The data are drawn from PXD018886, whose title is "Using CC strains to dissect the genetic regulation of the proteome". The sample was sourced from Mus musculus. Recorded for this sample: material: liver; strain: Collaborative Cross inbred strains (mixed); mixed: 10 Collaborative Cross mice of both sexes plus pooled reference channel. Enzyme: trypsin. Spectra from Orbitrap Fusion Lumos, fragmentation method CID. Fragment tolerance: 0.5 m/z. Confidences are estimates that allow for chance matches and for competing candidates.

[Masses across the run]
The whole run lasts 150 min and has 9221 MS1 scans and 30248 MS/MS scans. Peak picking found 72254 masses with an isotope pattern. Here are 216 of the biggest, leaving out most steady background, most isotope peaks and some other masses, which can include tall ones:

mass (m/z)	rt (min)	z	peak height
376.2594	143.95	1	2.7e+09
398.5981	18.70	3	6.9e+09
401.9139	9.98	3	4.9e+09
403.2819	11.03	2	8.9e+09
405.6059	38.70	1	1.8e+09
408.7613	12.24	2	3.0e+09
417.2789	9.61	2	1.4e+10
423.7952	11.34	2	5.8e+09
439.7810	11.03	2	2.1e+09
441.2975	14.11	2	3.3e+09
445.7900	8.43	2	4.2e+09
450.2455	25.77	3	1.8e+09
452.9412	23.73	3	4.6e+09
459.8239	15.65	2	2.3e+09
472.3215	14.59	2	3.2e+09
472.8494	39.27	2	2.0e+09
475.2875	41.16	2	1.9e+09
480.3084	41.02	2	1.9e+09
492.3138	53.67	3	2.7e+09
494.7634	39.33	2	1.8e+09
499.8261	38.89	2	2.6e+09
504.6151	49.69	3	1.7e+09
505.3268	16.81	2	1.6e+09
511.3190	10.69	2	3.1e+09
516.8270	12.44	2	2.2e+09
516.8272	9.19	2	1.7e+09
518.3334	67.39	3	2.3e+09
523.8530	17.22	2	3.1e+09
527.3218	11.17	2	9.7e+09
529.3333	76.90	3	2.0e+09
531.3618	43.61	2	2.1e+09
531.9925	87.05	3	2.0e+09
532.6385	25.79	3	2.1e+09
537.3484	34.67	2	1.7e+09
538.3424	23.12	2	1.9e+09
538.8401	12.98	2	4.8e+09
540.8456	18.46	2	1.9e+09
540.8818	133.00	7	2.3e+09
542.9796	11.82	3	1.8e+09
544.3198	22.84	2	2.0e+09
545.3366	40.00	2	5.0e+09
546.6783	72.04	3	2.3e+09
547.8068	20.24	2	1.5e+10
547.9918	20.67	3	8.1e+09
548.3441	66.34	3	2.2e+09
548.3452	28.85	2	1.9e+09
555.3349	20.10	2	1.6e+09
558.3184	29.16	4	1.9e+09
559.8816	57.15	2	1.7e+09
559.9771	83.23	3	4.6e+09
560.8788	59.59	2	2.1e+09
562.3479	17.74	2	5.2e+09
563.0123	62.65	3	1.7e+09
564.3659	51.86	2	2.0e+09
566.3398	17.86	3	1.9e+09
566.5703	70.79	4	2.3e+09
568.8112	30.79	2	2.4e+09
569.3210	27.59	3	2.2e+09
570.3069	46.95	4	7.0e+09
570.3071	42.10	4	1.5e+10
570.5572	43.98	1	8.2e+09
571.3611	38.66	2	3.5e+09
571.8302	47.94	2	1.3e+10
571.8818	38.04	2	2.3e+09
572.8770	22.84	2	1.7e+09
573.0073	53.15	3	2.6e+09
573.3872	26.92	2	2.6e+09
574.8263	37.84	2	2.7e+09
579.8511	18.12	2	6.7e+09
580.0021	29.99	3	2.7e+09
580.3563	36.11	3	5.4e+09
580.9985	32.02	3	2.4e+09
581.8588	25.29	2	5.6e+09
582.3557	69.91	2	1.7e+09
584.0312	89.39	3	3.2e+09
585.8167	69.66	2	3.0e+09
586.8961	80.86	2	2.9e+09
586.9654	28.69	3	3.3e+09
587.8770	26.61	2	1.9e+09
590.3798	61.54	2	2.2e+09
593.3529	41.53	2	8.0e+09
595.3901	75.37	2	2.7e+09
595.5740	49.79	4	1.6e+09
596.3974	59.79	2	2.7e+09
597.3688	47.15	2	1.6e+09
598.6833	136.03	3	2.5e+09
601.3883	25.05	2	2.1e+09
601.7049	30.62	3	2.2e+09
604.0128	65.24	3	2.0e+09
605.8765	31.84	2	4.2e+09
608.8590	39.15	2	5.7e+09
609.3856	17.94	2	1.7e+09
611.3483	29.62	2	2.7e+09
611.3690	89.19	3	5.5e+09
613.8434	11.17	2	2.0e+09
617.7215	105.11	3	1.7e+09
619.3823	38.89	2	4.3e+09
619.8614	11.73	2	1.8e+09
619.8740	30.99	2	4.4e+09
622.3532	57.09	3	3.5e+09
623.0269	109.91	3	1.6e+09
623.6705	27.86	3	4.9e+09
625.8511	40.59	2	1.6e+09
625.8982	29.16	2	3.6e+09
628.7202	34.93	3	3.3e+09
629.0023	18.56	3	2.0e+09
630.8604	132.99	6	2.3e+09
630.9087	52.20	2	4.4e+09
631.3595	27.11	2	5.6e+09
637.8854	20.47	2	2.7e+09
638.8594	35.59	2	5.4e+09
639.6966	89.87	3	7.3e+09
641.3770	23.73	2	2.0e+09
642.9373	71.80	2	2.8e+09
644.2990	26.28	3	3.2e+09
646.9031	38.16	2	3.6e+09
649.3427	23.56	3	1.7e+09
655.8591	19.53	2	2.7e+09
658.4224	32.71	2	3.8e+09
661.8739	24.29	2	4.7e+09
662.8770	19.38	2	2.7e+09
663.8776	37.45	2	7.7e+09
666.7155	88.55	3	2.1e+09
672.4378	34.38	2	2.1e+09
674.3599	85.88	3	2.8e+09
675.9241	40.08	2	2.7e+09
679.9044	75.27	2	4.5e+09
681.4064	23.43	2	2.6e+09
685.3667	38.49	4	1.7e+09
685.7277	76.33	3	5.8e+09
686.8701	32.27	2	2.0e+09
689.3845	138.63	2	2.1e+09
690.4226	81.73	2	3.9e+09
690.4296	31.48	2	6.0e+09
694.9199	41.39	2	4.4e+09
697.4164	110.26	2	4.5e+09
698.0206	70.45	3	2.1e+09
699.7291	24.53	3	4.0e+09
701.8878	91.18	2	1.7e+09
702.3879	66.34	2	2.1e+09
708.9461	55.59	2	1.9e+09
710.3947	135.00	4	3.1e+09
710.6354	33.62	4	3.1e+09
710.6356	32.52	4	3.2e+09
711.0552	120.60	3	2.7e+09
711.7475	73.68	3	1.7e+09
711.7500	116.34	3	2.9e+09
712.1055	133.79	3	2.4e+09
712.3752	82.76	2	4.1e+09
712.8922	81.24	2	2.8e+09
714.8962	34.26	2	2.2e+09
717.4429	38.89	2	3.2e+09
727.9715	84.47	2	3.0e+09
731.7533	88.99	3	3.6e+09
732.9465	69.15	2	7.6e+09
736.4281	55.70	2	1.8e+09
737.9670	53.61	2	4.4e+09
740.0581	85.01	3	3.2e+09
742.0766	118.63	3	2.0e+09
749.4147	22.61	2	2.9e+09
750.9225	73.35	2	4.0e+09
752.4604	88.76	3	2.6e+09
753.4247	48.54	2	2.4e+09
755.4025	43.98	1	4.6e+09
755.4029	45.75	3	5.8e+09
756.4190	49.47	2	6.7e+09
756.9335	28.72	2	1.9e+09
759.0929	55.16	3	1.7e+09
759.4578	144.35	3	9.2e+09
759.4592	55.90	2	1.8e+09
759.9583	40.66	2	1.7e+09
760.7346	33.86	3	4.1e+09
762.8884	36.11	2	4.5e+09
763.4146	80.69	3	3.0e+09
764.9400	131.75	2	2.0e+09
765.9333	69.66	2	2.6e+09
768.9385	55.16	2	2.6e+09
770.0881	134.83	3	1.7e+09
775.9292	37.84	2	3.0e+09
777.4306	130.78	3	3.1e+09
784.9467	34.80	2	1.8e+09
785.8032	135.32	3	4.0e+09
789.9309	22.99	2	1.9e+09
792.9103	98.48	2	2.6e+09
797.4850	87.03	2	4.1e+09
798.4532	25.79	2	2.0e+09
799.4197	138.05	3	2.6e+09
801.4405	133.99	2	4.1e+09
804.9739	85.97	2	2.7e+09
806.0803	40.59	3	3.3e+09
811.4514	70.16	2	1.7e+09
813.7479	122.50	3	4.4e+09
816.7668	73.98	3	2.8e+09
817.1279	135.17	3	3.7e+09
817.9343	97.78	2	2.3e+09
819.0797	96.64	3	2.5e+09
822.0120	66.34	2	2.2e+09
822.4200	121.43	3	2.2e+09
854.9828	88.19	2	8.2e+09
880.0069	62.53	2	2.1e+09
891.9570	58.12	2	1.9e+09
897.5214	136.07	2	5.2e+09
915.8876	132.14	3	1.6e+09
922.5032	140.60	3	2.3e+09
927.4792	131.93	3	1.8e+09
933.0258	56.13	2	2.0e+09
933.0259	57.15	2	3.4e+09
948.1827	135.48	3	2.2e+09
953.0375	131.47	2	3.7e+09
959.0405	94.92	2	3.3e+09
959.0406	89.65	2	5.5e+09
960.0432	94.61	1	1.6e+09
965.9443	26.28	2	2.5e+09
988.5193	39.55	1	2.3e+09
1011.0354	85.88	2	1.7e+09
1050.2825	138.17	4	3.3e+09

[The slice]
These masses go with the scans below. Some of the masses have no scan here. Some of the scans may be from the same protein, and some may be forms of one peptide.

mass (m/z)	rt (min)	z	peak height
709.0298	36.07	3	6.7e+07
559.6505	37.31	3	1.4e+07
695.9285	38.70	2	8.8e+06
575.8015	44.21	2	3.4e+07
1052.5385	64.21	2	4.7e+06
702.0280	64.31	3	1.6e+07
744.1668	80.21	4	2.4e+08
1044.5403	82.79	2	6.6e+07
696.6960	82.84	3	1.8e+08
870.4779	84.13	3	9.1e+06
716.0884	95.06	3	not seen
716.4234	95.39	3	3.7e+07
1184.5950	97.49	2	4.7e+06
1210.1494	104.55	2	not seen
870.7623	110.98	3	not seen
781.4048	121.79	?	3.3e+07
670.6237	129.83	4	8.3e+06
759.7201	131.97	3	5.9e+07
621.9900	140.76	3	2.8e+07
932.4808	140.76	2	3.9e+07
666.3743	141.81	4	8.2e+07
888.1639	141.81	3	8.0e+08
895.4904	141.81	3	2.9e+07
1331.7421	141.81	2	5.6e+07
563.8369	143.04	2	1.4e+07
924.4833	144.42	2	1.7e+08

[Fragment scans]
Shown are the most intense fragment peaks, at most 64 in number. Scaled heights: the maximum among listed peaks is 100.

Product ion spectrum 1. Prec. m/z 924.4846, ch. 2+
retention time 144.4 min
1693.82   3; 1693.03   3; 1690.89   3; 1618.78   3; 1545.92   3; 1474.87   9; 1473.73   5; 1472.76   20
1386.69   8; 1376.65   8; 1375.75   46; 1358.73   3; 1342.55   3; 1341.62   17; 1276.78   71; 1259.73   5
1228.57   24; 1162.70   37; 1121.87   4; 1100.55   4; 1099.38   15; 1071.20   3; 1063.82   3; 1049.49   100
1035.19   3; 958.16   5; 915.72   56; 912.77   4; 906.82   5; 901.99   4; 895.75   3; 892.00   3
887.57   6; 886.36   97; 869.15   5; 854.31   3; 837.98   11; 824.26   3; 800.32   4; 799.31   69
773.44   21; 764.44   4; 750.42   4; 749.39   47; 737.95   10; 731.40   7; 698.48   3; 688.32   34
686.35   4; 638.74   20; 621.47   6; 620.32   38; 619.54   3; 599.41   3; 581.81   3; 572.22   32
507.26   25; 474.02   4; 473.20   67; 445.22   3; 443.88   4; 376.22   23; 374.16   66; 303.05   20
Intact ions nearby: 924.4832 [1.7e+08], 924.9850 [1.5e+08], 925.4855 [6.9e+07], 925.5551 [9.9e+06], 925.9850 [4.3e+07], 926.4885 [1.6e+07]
Top hit: [Acetyl]-MEAVVNLYHELMK[TMT6plex]
Estimated confidence: near certain, 99%
Runners-up: none in contention
Peak labels: y1 376.22, y2 507.26, y3 620.32, y4 749.39, y5 886.36, y6 1049.49, y7 1162.70, y7(2+) 581.81, y8 1276.78, y8(2+) 638.74, y9 1375.75, y9(2+) 688.32, y10 1474.87, y10(2+) 737.95, y11 1545.92, y11(2+) 773.44, y12(2+) 837.98, b2 303.05, b3 374.16, b4 473.20, b5 572.22, b6 686.35, b7 799.31, b9 1099.38, b10 1228.57, b11 1341.62, b12 1472.76, y4-H2O 731.40, y8-NH3 1259.73, y9-NH3 1358.73, y11-H2O(2+) 764.44, a4 445.22, prec-H2O(2+) 915.72, b4 iso1 474.02, y3 iso1 621.47, y4 iso1 750.42, b7 iso1 800.32, b9 iso1 1100.55, b11 iso1 1342.55, y9 iso1 1376.65, b12 iso1 1473.73

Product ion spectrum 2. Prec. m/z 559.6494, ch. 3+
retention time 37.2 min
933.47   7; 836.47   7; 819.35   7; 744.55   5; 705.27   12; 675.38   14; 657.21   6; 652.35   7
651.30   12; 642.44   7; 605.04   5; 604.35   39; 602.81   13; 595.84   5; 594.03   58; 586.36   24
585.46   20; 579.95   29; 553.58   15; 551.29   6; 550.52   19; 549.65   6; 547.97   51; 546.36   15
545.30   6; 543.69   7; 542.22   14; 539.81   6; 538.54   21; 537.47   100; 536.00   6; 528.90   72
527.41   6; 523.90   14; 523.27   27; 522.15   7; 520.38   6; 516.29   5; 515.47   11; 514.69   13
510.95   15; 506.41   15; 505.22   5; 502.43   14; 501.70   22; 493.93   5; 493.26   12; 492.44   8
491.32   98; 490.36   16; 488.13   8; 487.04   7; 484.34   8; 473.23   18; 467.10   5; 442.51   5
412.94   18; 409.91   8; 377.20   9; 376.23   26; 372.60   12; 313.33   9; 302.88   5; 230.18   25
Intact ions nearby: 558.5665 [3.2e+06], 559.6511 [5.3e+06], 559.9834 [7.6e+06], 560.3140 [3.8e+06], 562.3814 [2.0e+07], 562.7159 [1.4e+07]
Top hit: [TMT6plex]-FLTNNNS[Dehydrated]AIDK[TMT6plex]
Estimated confidence: very likely, 90%
Runners-up: none in contention
Peak labels: y1 376.23, y2 491.32, y3 604.35, y4 675.38, y5 744.55, y5(2+) 372.60, y8(2+) 543.69, b2 490.36, b4 705.27, b5 819.35, b6 933.47, b7(2+) 501.70, b8(2+) 537.47, b9(2+) 594.03, y3-H2O 586.36, b10(2+) or y10(2+) 651.30, prec-H2O(3+) 553.58, y2 iso1 492.44

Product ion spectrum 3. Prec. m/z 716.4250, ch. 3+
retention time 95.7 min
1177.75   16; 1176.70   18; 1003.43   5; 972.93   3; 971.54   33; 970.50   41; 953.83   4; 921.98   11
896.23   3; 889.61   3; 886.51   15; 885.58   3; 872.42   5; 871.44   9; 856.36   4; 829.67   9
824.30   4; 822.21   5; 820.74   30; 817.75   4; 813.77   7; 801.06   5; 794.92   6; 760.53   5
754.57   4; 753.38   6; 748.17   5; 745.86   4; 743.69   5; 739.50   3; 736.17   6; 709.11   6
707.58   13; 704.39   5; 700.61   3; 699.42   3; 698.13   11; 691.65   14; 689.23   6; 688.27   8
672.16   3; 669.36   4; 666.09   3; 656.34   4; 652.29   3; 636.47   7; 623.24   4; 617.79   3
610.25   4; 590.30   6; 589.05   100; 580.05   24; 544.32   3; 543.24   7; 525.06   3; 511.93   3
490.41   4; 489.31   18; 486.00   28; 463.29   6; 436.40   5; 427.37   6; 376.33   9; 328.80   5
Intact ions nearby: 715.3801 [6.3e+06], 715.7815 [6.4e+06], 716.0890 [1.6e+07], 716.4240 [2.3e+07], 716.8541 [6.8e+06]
Top hit: [TMT6plex]-EALLSQVPGPTATYIK[TMT6plex] via the M+1 peak
Estimated confidence: near certain, 99%
Runners-up: none in contention
Peak labels: y1 376.33, y2 489.31, y3 652.29, y4 753.38, y9 1176.70, y9(2+) 589.05, y12(2+) 745.86, b3 543.24, b4 656.34, b6 871.44, b7 970.50, b7(2+) 486.00, b14(2+) 829.67, b12-H2O(2+) 688.27, b14-H2O(2+) 820.74, y2 iso1 490.41, b3 iso1 544.32, b6 iso1 872.42, y9 iso1 1177.75

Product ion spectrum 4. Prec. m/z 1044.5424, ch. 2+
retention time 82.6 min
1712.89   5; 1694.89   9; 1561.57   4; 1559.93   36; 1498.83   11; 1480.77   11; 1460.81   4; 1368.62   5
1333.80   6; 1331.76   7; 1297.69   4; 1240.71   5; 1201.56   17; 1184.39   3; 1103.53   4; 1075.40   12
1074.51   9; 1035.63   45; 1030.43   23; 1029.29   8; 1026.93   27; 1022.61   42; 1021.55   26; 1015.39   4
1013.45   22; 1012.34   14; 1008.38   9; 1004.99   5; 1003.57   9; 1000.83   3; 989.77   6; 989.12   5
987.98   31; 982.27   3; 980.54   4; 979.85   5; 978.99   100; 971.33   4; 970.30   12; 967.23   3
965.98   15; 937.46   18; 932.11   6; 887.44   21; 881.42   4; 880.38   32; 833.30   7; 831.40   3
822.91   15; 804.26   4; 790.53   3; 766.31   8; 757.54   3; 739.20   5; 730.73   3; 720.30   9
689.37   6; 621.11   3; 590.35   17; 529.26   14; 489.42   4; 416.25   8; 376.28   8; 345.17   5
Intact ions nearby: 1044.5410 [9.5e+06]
Top hit: [TMT6plex]-DALPEYSTFDVNMK[TMT6plex]
Estimated confidence: near certain, 99%
Runners-up: none in contention
Peak labels: y1 376.28, y4 720.30, y9 1333.80, y11 1559.93, b1 345.17, b2 416.25, b3 529.26, b10 1368.62, b13 1712.89, b13-H2O 1694.89, prec-H2O(2+) 1035.63

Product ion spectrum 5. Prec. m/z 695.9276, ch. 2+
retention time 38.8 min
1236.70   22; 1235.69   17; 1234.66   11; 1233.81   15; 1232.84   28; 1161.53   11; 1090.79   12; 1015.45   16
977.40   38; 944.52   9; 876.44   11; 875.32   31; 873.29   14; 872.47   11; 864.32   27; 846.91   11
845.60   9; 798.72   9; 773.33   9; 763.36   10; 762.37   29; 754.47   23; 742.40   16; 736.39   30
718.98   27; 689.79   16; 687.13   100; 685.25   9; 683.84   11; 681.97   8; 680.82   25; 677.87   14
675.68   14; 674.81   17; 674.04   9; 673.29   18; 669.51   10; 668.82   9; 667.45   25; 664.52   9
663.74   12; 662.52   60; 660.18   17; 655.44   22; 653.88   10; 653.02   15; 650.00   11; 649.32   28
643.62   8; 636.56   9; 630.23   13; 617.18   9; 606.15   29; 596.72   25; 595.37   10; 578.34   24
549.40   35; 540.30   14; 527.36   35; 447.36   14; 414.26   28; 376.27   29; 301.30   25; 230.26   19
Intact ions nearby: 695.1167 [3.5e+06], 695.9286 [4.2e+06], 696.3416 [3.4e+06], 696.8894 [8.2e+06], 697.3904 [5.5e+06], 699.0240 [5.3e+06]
Top hit: [TMT6plex]-AIIQSMAAK[TMT6plex]
Estimated confidence: near certain, 99%
Runners-up: none in contention
Peak labels: y1 376.27, y2 447.36, y4 649.32, y5 736.39, y6 864.32, y7 977.40, b1 301.30, b2 414.26, b3 527.36, b4 655.44, b5 742.40, b7 944.52, b8 1015.45, prec-H2O(2+) 687.13

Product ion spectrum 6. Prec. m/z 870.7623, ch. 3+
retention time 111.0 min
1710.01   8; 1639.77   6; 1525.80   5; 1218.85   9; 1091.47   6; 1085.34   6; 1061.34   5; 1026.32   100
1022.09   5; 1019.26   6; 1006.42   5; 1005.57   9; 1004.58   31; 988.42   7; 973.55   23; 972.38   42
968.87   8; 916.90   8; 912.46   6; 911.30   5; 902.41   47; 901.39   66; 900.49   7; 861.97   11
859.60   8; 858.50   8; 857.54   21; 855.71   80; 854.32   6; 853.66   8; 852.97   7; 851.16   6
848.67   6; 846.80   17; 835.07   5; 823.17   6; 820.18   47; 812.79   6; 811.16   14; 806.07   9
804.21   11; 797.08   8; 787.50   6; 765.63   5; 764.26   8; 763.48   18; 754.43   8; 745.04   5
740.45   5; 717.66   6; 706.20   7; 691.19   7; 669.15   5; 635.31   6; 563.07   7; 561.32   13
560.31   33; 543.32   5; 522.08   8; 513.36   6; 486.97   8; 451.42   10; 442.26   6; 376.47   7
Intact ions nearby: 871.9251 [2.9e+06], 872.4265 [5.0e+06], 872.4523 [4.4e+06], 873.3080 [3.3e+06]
Top hit: [TMT6plex]-LVATDGAFSM[Oxidation]DGDIAPLQDIC[Carbamidomethyl]R
Estimated confidence: near certain, 99%
Runners-up: none in contention
Peak labels: y4 563.07, y5 691.19, y7 901.39, y7(2+) 451.42, y8 972.38, y8(2+) 486.97, y9(2+) 543.32, b2 442.26, b3 513.36, b7 857.54, b8 1004.58, b9 1091.47, b13 1525.80, b13(2+) 763.48, b14(2+) 820.18, b15(2+) 855.71, b21(2+) 1218.85, b13-H2O(2+) 754.43, b14-H2O(2+) 811.16, y6 or y14(2+) 804.21, b15-H2O(2+) or b15-NH3(2+) 846.80, b7 iso1 858.50, y7 iso1 902.41, y8 iso1 973.55, b8 iso1 1005.57

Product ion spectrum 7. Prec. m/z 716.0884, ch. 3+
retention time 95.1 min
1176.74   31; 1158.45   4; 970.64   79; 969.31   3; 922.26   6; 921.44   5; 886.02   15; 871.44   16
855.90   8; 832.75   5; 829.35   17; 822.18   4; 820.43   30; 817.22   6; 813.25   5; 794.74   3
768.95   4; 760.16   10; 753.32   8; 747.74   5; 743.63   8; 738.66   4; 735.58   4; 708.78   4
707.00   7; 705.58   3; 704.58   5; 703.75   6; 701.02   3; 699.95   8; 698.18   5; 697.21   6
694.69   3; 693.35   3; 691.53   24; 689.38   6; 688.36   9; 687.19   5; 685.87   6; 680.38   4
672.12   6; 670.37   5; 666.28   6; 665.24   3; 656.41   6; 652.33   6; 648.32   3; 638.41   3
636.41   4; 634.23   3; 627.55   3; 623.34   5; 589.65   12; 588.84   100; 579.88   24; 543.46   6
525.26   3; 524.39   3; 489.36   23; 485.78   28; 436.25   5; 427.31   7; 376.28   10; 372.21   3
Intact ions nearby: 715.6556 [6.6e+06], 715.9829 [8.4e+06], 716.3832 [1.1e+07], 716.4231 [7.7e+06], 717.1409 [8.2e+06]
Top hit: [TMT6plex]-EALLSQVPGPTATYIK[TMT6plex]
Estimated confidence: near certain, 99%
Runners-up: none in contention
Peak labels: y1 376.28, y2 489.36, y3 652.33, y4 753.32, y9 1176.74, y9(2+) 588.84, b3 543.46, b4 656.41, b5 743.63, b6 871.44, b7 970.64, b7(2+) 485.78, b14(2+) 829.35, y9-H2O(2+) 579.88, b12-H2O(2+) 688.36, b14-H2O(2+) 820.43

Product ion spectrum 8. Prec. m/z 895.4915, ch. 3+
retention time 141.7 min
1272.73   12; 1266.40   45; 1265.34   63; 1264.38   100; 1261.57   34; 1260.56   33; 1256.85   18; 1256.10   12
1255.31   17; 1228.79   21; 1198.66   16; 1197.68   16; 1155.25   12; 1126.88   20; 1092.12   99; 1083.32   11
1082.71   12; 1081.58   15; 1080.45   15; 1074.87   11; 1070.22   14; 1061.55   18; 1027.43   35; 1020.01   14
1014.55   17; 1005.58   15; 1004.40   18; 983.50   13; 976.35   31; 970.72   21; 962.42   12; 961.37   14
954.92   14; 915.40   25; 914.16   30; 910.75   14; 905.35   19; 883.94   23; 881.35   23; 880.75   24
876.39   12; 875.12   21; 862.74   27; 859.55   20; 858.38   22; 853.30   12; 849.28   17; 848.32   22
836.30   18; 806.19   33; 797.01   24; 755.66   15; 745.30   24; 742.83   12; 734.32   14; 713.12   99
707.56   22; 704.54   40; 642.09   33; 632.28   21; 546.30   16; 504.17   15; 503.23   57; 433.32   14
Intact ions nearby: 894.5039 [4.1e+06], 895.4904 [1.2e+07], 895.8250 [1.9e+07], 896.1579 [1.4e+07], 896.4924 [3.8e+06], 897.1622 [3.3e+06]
Top hit: unknown

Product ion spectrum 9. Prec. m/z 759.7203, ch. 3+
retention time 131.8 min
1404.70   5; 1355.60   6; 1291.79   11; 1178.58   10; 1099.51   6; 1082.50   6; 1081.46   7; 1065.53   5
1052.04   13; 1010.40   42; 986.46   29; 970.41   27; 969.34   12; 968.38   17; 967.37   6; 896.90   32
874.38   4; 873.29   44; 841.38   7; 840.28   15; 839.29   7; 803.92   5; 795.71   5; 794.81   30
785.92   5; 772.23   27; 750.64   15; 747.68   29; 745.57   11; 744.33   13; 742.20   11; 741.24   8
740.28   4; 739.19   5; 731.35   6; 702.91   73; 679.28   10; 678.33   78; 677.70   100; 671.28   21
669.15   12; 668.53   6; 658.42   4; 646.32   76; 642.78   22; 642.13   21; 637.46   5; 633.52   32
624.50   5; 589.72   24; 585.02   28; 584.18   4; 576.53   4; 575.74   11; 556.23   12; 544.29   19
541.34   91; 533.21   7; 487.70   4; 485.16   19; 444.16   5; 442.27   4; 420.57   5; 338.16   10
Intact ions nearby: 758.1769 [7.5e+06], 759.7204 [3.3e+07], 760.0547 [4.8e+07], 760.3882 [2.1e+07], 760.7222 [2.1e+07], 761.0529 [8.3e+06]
Top hit: [TMT6plex]-ILDSSC[Carbamidomethyl]C[Carbamidomethyl]LLITTDAFYR
Estimated confidence: near certain, 99%
Runners-up: none in contention
Peak labels: y2 338.16, y3 485.16, y4 556.23, y5 671.28, y6 772.23, y7 873.29, y8 986.46, y9 1099.51, b4 658.42, b7 1065.53, b7(2+) 533.21, b8 1178.58, b8(2+) 589.72, b9(2+) 646.32, b10 1404.70, b10(2+) 702.91, b12(2+) 803.92, b14(2+) 896.90, b15(2+) 970.41, b16(2+) 1052.04, y9-H2O 1081.46, y9-H2O(2+) 541.34, y11-NH3 1355.60, b9-H2O(2+) 637.46, b11-H2O(2+) 744.33, b12-H2O(2+) 794.81, y16(2+) or y8-H2O 968.38, y7 iso1 874.38

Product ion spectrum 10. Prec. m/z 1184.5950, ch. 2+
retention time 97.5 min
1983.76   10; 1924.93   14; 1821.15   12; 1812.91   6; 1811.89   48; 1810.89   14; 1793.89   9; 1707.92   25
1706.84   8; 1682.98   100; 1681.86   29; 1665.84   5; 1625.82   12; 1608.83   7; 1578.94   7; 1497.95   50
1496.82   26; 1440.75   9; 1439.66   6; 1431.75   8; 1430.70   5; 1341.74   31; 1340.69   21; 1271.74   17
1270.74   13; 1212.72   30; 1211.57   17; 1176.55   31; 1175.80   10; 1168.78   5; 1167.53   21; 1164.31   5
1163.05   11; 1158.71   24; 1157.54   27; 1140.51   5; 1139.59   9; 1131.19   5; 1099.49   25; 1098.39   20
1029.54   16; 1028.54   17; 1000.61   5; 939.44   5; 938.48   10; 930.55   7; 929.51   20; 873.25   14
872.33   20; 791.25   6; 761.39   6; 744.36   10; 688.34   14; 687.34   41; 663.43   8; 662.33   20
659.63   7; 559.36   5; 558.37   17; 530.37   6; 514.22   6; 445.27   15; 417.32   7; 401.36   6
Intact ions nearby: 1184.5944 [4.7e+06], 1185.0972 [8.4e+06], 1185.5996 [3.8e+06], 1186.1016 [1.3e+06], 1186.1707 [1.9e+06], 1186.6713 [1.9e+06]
Top hit: [TMT6plex]-NTIEGQGVEIC[Carbamidomethyl]FELYNPR
Estimated confidence: near certain, 99%
Runners-up: none in contention
Peak labels: y5 662.33, y6 791.25, y7 938.48, y8 1098.39, y9 1211.57, y10 1340.69, y11 1439.66, y12 1496.82, y14 1681.86, y15 1810.89, b2 445.27, b3 558.37, b4 687.34, b5 744.36, b6 872.33, b7 929.51, b8 1028.54, b9 1157.54, b10 1270.74, b11 1430.70, b13 1706.84, y15-NH3 1793.89, b9-H2O 1139.59, a2 417.32, a3 530.37, a8 1000.61, prec-H2O(2+) 1175.80, prec-NH3(2+) 1176.55, b3 iso1 559.36, y5 iso1 663.43, b4 iso1 688.34, b7 iso1 930.55, y7 iso1 939.44, b9 iso1 1158.71

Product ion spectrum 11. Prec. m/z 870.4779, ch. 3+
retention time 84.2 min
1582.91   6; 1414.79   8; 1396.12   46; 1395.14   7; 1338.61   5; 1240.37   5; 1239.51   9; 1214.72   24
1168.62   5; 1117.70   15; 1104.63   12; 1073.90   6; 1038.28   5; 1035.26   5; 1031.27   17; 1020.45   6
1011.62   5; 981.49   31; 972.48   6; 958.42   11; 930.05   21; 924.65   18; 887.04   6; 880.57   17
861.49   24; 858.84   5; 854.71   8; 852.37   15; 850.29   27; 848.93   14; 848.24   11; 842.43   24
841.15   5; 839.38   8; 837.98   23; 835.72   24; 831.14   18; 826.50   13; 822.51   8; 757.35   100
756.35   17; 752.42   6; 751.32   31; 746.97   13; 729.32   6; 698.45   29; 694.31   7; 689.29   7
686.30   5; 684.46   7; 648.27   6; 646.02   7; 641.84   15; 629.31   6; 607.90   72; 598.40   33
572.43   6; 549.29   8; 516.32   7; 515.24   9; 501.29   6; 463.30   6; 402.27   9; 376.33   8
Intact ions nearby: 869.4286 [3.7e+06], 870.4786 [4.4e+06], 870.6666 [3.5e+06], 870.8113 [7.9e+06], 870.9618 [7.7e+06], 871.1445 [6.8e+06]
Top hit: [TMT6plex]-SRPYLFSN[Deamidated]SLPPAVVGC[Carbamidomethyl]ASK[TMT6plex]
Estimated confidence: very likely, 90%
Runners-up: none in contention
Peak labels: y1 376.33, y2 463.30, y4 694.31, y5 751.32, y6 850.29, y9 1117.70, y10 1214.72, y10(2+) 607.90, y12 1414.79, b8(2+) 598.40, b9(2+) 641.84, b10(2+) 698.45, b11(2+) 746.97, b13(2+) 831.14, b14(2+) 880.57, b16(2+) 958.42, y13-H2O(2+) 756.35, y17-H2O(2+) 1011.62, b15(2+) or y16-H2O(2+) 930.05, y5 iso1 752.42

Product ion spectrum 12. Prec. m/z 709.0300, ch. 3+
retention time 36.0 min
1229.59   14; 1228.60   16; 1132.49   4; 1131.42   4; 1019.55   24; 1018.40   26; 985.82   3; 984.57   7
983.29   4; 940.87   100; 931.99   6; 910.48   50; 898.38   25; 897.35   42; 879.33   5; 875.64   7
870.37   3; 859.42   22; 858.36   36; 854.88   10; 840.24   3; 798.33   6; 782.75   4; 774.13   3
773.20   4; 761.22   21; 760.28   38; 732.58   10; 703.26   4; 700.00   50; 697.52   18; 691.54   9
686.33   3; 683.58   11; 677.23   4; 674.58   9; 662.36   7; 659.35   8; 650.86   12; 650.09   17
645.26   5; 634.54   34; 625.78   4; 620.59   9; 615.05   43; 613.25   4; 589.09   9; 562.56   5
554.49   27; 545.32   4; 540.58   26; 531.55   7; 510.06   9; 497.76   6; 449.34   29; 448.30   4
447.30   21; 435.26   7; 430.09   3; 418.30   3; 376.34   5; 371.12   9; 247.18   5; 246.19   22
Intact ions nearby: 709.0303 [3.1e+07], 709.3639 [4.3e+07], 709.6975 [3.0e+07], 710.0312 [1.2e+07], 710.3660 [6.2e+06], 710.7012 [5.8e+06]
Top hit: [TMT6plex]-TVSGADHPIC[Carbamidomethyl]PVMLGDAR
Estimated confidence: near certain, 99%
Runners-up: none in contention
Peak labels: y2 246.19, y6 662.36, y8 858.36, y9 1018.40, y9(2+) 510.06, y10 1131.42, y11 1228.60, y11(2+) 615.05, y12(2+) 683.58, b6 760.28, b7 897.35, b7(2+) 449.34, b8(2+) 497.76, b9(2+) 554.49, b10(2+) 634.54, b12(2+) 732.58, b14(2+) 854.88, b16(2+) 940.87, b7-H2O 879.33, b9-H2O(2+) 545.32, y8 iso1 859.42, b7 iso1 898.38, y11 iso1 1229.59

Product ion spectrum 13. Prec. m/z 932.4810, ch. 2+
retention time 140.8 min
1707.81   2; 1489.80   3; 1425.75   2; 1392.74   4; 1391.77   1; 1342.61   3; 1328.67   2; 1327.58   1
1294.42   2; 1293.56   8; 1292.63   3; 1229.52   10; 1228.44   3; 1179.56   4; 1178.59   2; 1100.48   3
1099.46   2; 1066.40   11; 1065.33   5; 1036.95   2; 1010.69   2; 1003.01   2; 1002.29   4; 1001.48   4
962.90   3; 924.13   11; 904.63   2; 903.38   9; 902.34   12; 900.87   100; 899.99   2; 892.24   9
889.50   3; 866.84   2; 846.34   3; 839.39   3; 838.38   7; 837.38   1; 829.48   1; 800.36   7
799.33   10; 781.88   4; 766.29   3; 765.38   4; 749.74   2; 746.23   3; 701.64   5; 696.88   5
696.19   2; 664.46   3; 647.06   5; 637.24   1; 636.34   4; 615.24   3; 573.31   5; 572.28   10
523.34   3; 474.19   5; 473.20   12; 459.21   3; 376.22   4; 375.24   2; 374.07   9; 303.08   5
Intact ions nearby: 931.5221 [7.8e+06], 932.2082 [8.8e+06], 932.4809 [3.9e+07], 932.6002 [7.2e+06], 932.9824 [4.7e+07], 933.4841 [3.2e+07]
Compared with scan 1, this peptide measures about 15.99 Da heavier. Recurring here: that scan's b2, b3, b4, b5, b7, b9, b10 and y1. Shifted by that mass: that scan's y2 to 523.34, y3 to 636.34, y4 to 765.38, y5 to 902.34, y7 to 1178.59.
Top hit: [Acetyl]-MEAVVNLYHELM[Oxidation]K[TMT6plex]
Estimated confidence: near certain, 99%
Runners-up: none in contention
Peak labels: y1 376.22, y2 523.34, y3 636.34, y4 765.38, y5 902.34, y7 1178.59, y8 1292.63, b2 303.08, b3 374.07, b4 473.20, b5 572.28, b7 799.33, b9 1099.46, b10 1228.44, prec-NH3(2+) 924.13, b3 iso1 375.24, b4 iso1 474.19, b5 iso1 573.31, y3 iso1 637.24, y4 iso1 766.29, y5 iso1 903.38

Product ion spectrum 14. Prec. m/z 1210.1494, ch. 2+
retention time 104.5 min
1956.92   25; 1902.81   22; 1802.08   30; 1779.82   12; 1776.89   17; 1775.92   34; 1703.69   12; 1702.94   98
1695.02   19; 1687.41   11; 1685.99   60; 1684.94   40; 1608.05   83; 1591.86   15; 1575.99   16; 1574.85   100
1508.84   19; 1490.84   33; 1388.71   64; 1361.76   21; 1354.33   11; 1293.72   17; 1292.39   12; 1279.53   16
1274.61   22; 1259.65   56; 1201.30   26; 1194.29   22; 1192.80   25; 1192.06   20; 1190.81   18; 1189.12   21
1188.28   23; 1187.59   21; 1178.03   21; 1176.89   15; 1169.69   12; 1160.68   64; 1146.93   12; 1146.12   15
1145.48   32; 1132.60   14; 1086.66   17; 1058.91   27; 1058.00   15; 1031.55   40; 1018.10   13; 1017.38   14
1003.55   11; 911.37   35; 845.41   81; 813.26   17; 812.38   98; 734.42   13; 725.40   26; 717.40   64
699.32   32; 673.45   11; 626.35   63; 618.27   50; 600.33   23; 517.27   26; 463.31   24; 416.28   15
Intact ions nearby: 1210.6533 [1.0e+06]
Top hit: [TMT6plex]-SVTTVQWENSFVSVYSK[TMT6plex]
Estimated confidence: near certain, 99%
Runners-up: none in contention
Peak labels: y2 463.31, y3 626.35, y4 725.40, y5 812.38, y6 911.37, y8 1145.48, y9 1259.65, y10 1388.71, y11 1574.85, y12 1702.94, y13 1802.08, y14 1902.81, b2 416.28, b3 517.27, b4 618.27, b5 717.40, b6 845.41, b7 1031.55, b8 1160.68, b9 1274.61, b10 1361.76, b11 1508.84, b13 1695.02, b15 1956.92, b4-H2O 600.33, b5-H2O 699.32, b14-H2O 1775.92, a7 1003.55, a8 1132.60, prec-H2O(2+) 1201.30, y5 iso1 813.26, y11 iso1 1575.99

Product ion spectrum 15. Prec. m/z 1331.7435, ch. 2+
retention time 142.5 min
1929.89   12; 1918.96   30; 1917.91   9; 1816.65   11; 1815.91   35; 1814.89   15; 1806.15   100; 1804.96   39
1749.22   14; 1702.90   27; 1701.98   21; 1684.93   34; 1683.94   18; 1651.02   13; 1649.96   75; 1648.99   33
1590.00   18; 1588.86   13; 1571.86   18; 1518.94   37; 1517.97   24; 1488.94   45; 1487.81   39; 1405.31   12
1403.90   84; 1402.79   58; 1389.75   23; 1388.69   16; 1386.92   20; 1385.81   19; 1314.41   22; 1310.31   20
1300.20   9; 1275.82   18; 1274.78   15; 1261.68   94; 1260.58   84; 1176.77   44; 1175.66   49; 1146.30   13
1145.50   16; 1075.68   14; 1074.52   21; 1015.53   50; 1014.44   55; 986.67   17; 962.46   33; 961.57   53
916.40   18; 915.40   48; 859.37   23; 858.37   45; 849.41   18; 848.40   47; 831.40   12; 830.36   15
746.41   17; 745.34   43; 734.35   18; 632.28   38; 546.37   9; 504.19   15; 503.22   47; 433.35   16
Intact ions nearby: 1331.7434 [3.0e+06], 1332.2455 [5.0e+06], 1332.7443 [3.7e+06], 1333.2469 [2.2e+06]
Top hit: [TMT6plex]-GTDELLGVMDQVTIINSTLGK[TMT6plex]
Estimated confidence: near certain, 99%
Runners-up: none in contention
Peak labels: y2 433.35, y3 546.37, y5 734.35, y6 848.40, y7 961.57, y8 1074.52, y9 1175.66, y10 1274.78, y11 1402.79, y12 1517.97, y13 1648.99, y15 1804.96, y16 1917.91, b3 503.22, b4 632.28, b5 745.34, b6 858.37, b7 915.40, b8 1014.44, b9 1145.50, b10 1260.58, b11 1388.69, b12 1487.81, b13 1588.86, b14 1701.98, b15 1814.89, y11-NH3 1385.81, a6 or y6-H2O 830.36, b3 iso1 504.19, b5 iso1 746.41, y6 iso1 849.41, b6 iso1 859.37, b7 iso1 916.40, y7 iso1 962.46, y8 iso1 1075.68, y9 iso1 1176.77, y11-NH3 iso1 1386.92, b12 iso1 1488.94

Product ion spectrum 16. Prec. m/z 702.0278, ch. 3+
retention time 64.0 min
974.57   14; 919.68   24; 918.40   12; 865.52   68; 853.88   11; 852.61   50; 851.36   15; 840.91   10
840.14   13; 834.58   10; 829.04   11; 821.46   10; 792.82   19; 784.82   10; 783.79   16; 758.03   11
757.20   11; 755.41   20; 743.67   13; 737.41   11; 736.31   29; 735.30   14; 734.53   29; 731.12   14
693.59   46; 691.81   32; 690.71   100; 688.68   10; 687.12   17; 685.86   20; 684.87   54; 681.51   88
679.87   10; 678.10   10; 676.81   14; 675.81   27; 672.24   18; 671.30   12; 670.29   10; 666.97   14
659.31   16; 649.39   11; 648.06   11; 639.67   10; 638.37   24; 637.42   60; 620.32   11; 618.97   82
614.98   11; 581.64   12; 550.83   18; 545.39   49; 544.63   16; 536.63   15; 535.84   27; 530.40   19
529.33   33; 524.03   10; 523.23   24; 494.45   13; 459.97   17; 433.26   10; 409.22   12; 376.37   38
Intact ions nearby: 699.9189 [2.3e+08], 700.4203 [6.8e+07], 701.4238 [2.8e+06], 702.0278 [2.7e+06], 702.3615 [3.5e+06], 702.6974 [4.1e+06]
Compared with scan 4, this peptide measures about 15.99 Da heavier. The peaks in common include that scan's b3 and y1. Moved by the same mass: scan 4's y4 to 736.31.
Top hit: [TMT6plex]-DALPEYSTFDVNM[Oxidation]K[TMT6plex]
Estimated confidence: near certain, 99%
Runners-up: none in contention
Peak labels: y1 376.37, y2 523.23, y3 637.42, y4 736.31, y5 851.36, b3 529.33, b5 755.41, b6 918.40, b10(2+) 684.87, b11(2+) 734.53, y3 iso1 638.37

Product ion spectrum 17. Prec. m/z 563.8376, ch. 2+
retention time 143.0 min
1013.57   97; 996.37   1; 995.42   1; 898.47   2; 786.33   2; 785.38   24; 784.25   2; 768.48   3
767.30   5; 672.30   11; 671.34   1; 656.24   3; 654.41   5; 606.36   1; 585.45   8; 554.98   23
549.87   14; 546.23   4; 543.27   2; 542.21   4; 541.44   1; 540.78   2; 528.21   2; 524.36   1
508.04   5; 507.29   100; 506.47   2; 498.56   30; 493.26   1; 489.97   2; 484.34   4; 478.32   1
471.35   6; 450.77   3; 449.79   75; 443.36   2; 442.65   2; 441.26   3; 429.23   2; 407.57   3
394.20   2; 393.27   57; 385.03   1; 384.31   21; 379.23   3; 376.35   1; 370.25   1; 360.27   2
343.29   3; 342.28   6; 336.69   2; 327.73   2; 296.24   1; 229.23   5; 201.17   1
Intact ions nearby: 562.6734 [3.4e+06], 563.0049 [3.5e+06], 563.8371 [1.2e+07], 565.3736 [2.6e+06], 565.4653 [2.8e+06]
Top hit: [TMT6plex]-LLEAQPQV
Estimated confidence: likely, 75%
Runners-up: none in contention
Peak labels: y4 471.35, y5 542.21, b3 585.45, y2-NH3 229.23, y6-NH3 654.41, prec-H2O(2+) 554.98

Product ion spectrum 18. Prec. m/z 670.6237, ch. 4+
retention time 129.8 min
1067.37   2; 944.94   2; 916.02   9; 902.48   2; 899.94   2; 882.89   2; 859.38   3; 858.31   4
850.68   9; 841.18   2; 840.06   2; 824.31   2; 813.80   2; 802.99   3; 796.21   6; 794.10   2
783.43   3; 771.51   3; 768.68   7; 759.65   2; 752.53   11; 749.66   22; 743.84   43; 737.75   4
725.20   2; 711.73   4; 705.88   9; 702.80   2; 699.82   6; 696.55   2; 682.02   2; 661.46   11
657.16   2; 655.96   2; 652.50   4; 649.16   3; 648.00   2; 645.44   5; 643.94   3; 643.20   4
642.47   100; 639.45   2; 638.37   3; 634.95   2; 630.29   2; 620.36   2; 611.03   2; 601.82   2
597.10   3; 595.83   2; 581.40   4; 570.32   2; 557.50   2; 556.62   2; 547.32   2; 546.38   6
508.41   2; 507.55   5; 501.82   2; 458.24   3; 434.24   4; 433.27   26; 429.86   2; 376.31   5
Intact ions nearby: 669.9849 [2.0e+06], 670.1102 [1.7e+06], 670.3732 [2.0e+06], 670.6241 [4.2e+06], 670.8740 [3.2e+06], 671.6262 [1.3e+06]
Top hit: [TMT6plex]-GTDELLGVM[Oxidation]DQVTIINSTLGK[TMT6plex] via the M+1 peak
Estimated confidence: very likely, 90%
Runners-up: none in contention
Peak labels: y1 376.31, y2 433.27, y3 546.38, y12(2+) 759.65, b12(2+) 752.53, b15(2+) 916.02, b12-H2O(2+) 743.84, b14-H2O(2+) 850.68, y2 iso1 434.24, y3 iso1 547.32

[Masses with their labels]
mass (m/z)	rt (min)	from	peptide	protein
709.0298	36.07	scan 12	[TMT6plex]-TVSGADHPIC[Carbamidomethyl]PVMLGDAR	Gcat
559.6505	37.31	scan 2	[TMT6plex]-FLTNNNS[Dehydrated]AIDK[TMT6plex]	Cyp1a2
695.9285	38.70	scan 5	[TMT6plex]-AIIQSMAAK[TMT6plex]	Gcat
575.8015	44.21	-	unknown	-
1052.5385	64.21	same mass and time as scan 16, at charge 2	[TMT6plex]-DALPEYSTFDVNM[Oxidation]K[TMT6plex]	Mrpl19
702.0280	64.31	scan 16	[TMT6plex]-DALPEYSTFDVNM[Oxidation]K[TMT6plex]	Mrpl19
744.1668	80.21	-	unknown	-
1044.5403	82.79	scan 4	[TMT6plex]-DALPEYSTFDVNMK[TMT6plex]	Mrpl19
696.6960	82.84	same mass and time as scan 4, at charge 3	[TMT6plex]-DALPEYSTFDVNMK[TMT6plex]	Mrpl19
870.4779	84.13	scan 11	[TMT6plex]-SRPYLFSN[Deamidated]SLPPAVVGC[Carbamidomethyl]ASK[TMT6plex]	Gcat
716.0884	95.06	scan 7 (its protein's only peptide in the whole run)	[TMT6plex]-EALLSQVPGPTATYIK[TMT6plex]	Ppfibp2 (rests on one peptide)
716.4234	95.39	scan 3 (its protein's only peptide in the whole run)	[TMT6plex]-EALLSQVPGPTATYIK[TMT6plex] via the M+1 peak	Ppfibp2 (rests on one peptide)
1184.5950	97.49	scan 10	[TMT6plex]-NTIEGQGVEIC[Carbamidomethyl]FELYNPR	Mrpl19
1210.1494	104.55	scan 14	[TMT6plex]-SVTTVQWENSFVSVYSK[TMT6plex]	Prpf8
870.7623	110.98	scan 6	[TMT6plex]-LVATDGAFSM[Oxidation]DGDIAPLQDIC[Carbamidomethyl]R	Gcat
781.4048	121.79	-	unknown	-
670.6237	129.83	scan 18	[TMT6plex]-GTDELLGVM[Oxidation]DQVTIINSTLGK[TMT6plex] via the M+1 peak	Gcat
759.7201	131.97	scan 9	[TMT6plex]-ILDSSC[Carbamidomethyl]C[Carbamidomethyl]LLITTDAFYR	Acss2
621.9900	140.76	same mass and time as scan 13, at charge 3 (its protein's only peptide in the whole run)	[Acetyl]-MEAVVNLYHELM[Oxidation]K[TMT6plex]	Elovl1 (rests on one peptide)
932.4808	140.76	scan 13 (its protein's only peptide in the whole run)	[Acetyl]-MEAVVNLYHELM[Oxidation]K[TMT6plex]	Elovl1 (rests on one peptide)
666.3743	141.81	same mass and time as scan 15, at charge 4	[TMT6plex]-GTDELLGVMDQVTIINSTLGK[TMT6plex]	Gcat
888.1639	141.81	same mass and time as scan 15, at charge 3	[TMT6plex]-GTDELLGVMDQVTIINSTLGK[TMT6plex]	Gcat
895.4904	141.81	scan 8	unknown	-
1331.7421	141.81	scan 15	[TMT6plex]-GTDELLGVMDQVTIINSTLGK[TMT6plex]	Gcat
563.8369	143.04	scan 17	[TMT6plex]-LLEAQPQV (uncertain)	Ehbp1, if the peptide is right
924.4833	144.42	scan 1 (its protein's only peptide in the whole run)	[Acetyl]-MEAVVNLYHELMK[TMT6plex]	Elovl1 (rests on one peptide)

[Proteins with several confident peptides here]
- Scans 4, 10 and 16: 2 peptides of Large ribosomal subunit protein bL19m (Mrpl19, Q9D338). These scans cover residues 153-170 and 192-205 of its 292 residues.
- Scans 5, 6, 11, 12, 15 and 18: 5 peptides of 2-amino-3-ketobutyrate coenzyme A ligase, mitochondrial (Gcat, O88986). These scans cover residues 195-216, 242-262, 286-305, 315-323 and 337-354 of its 416 residues.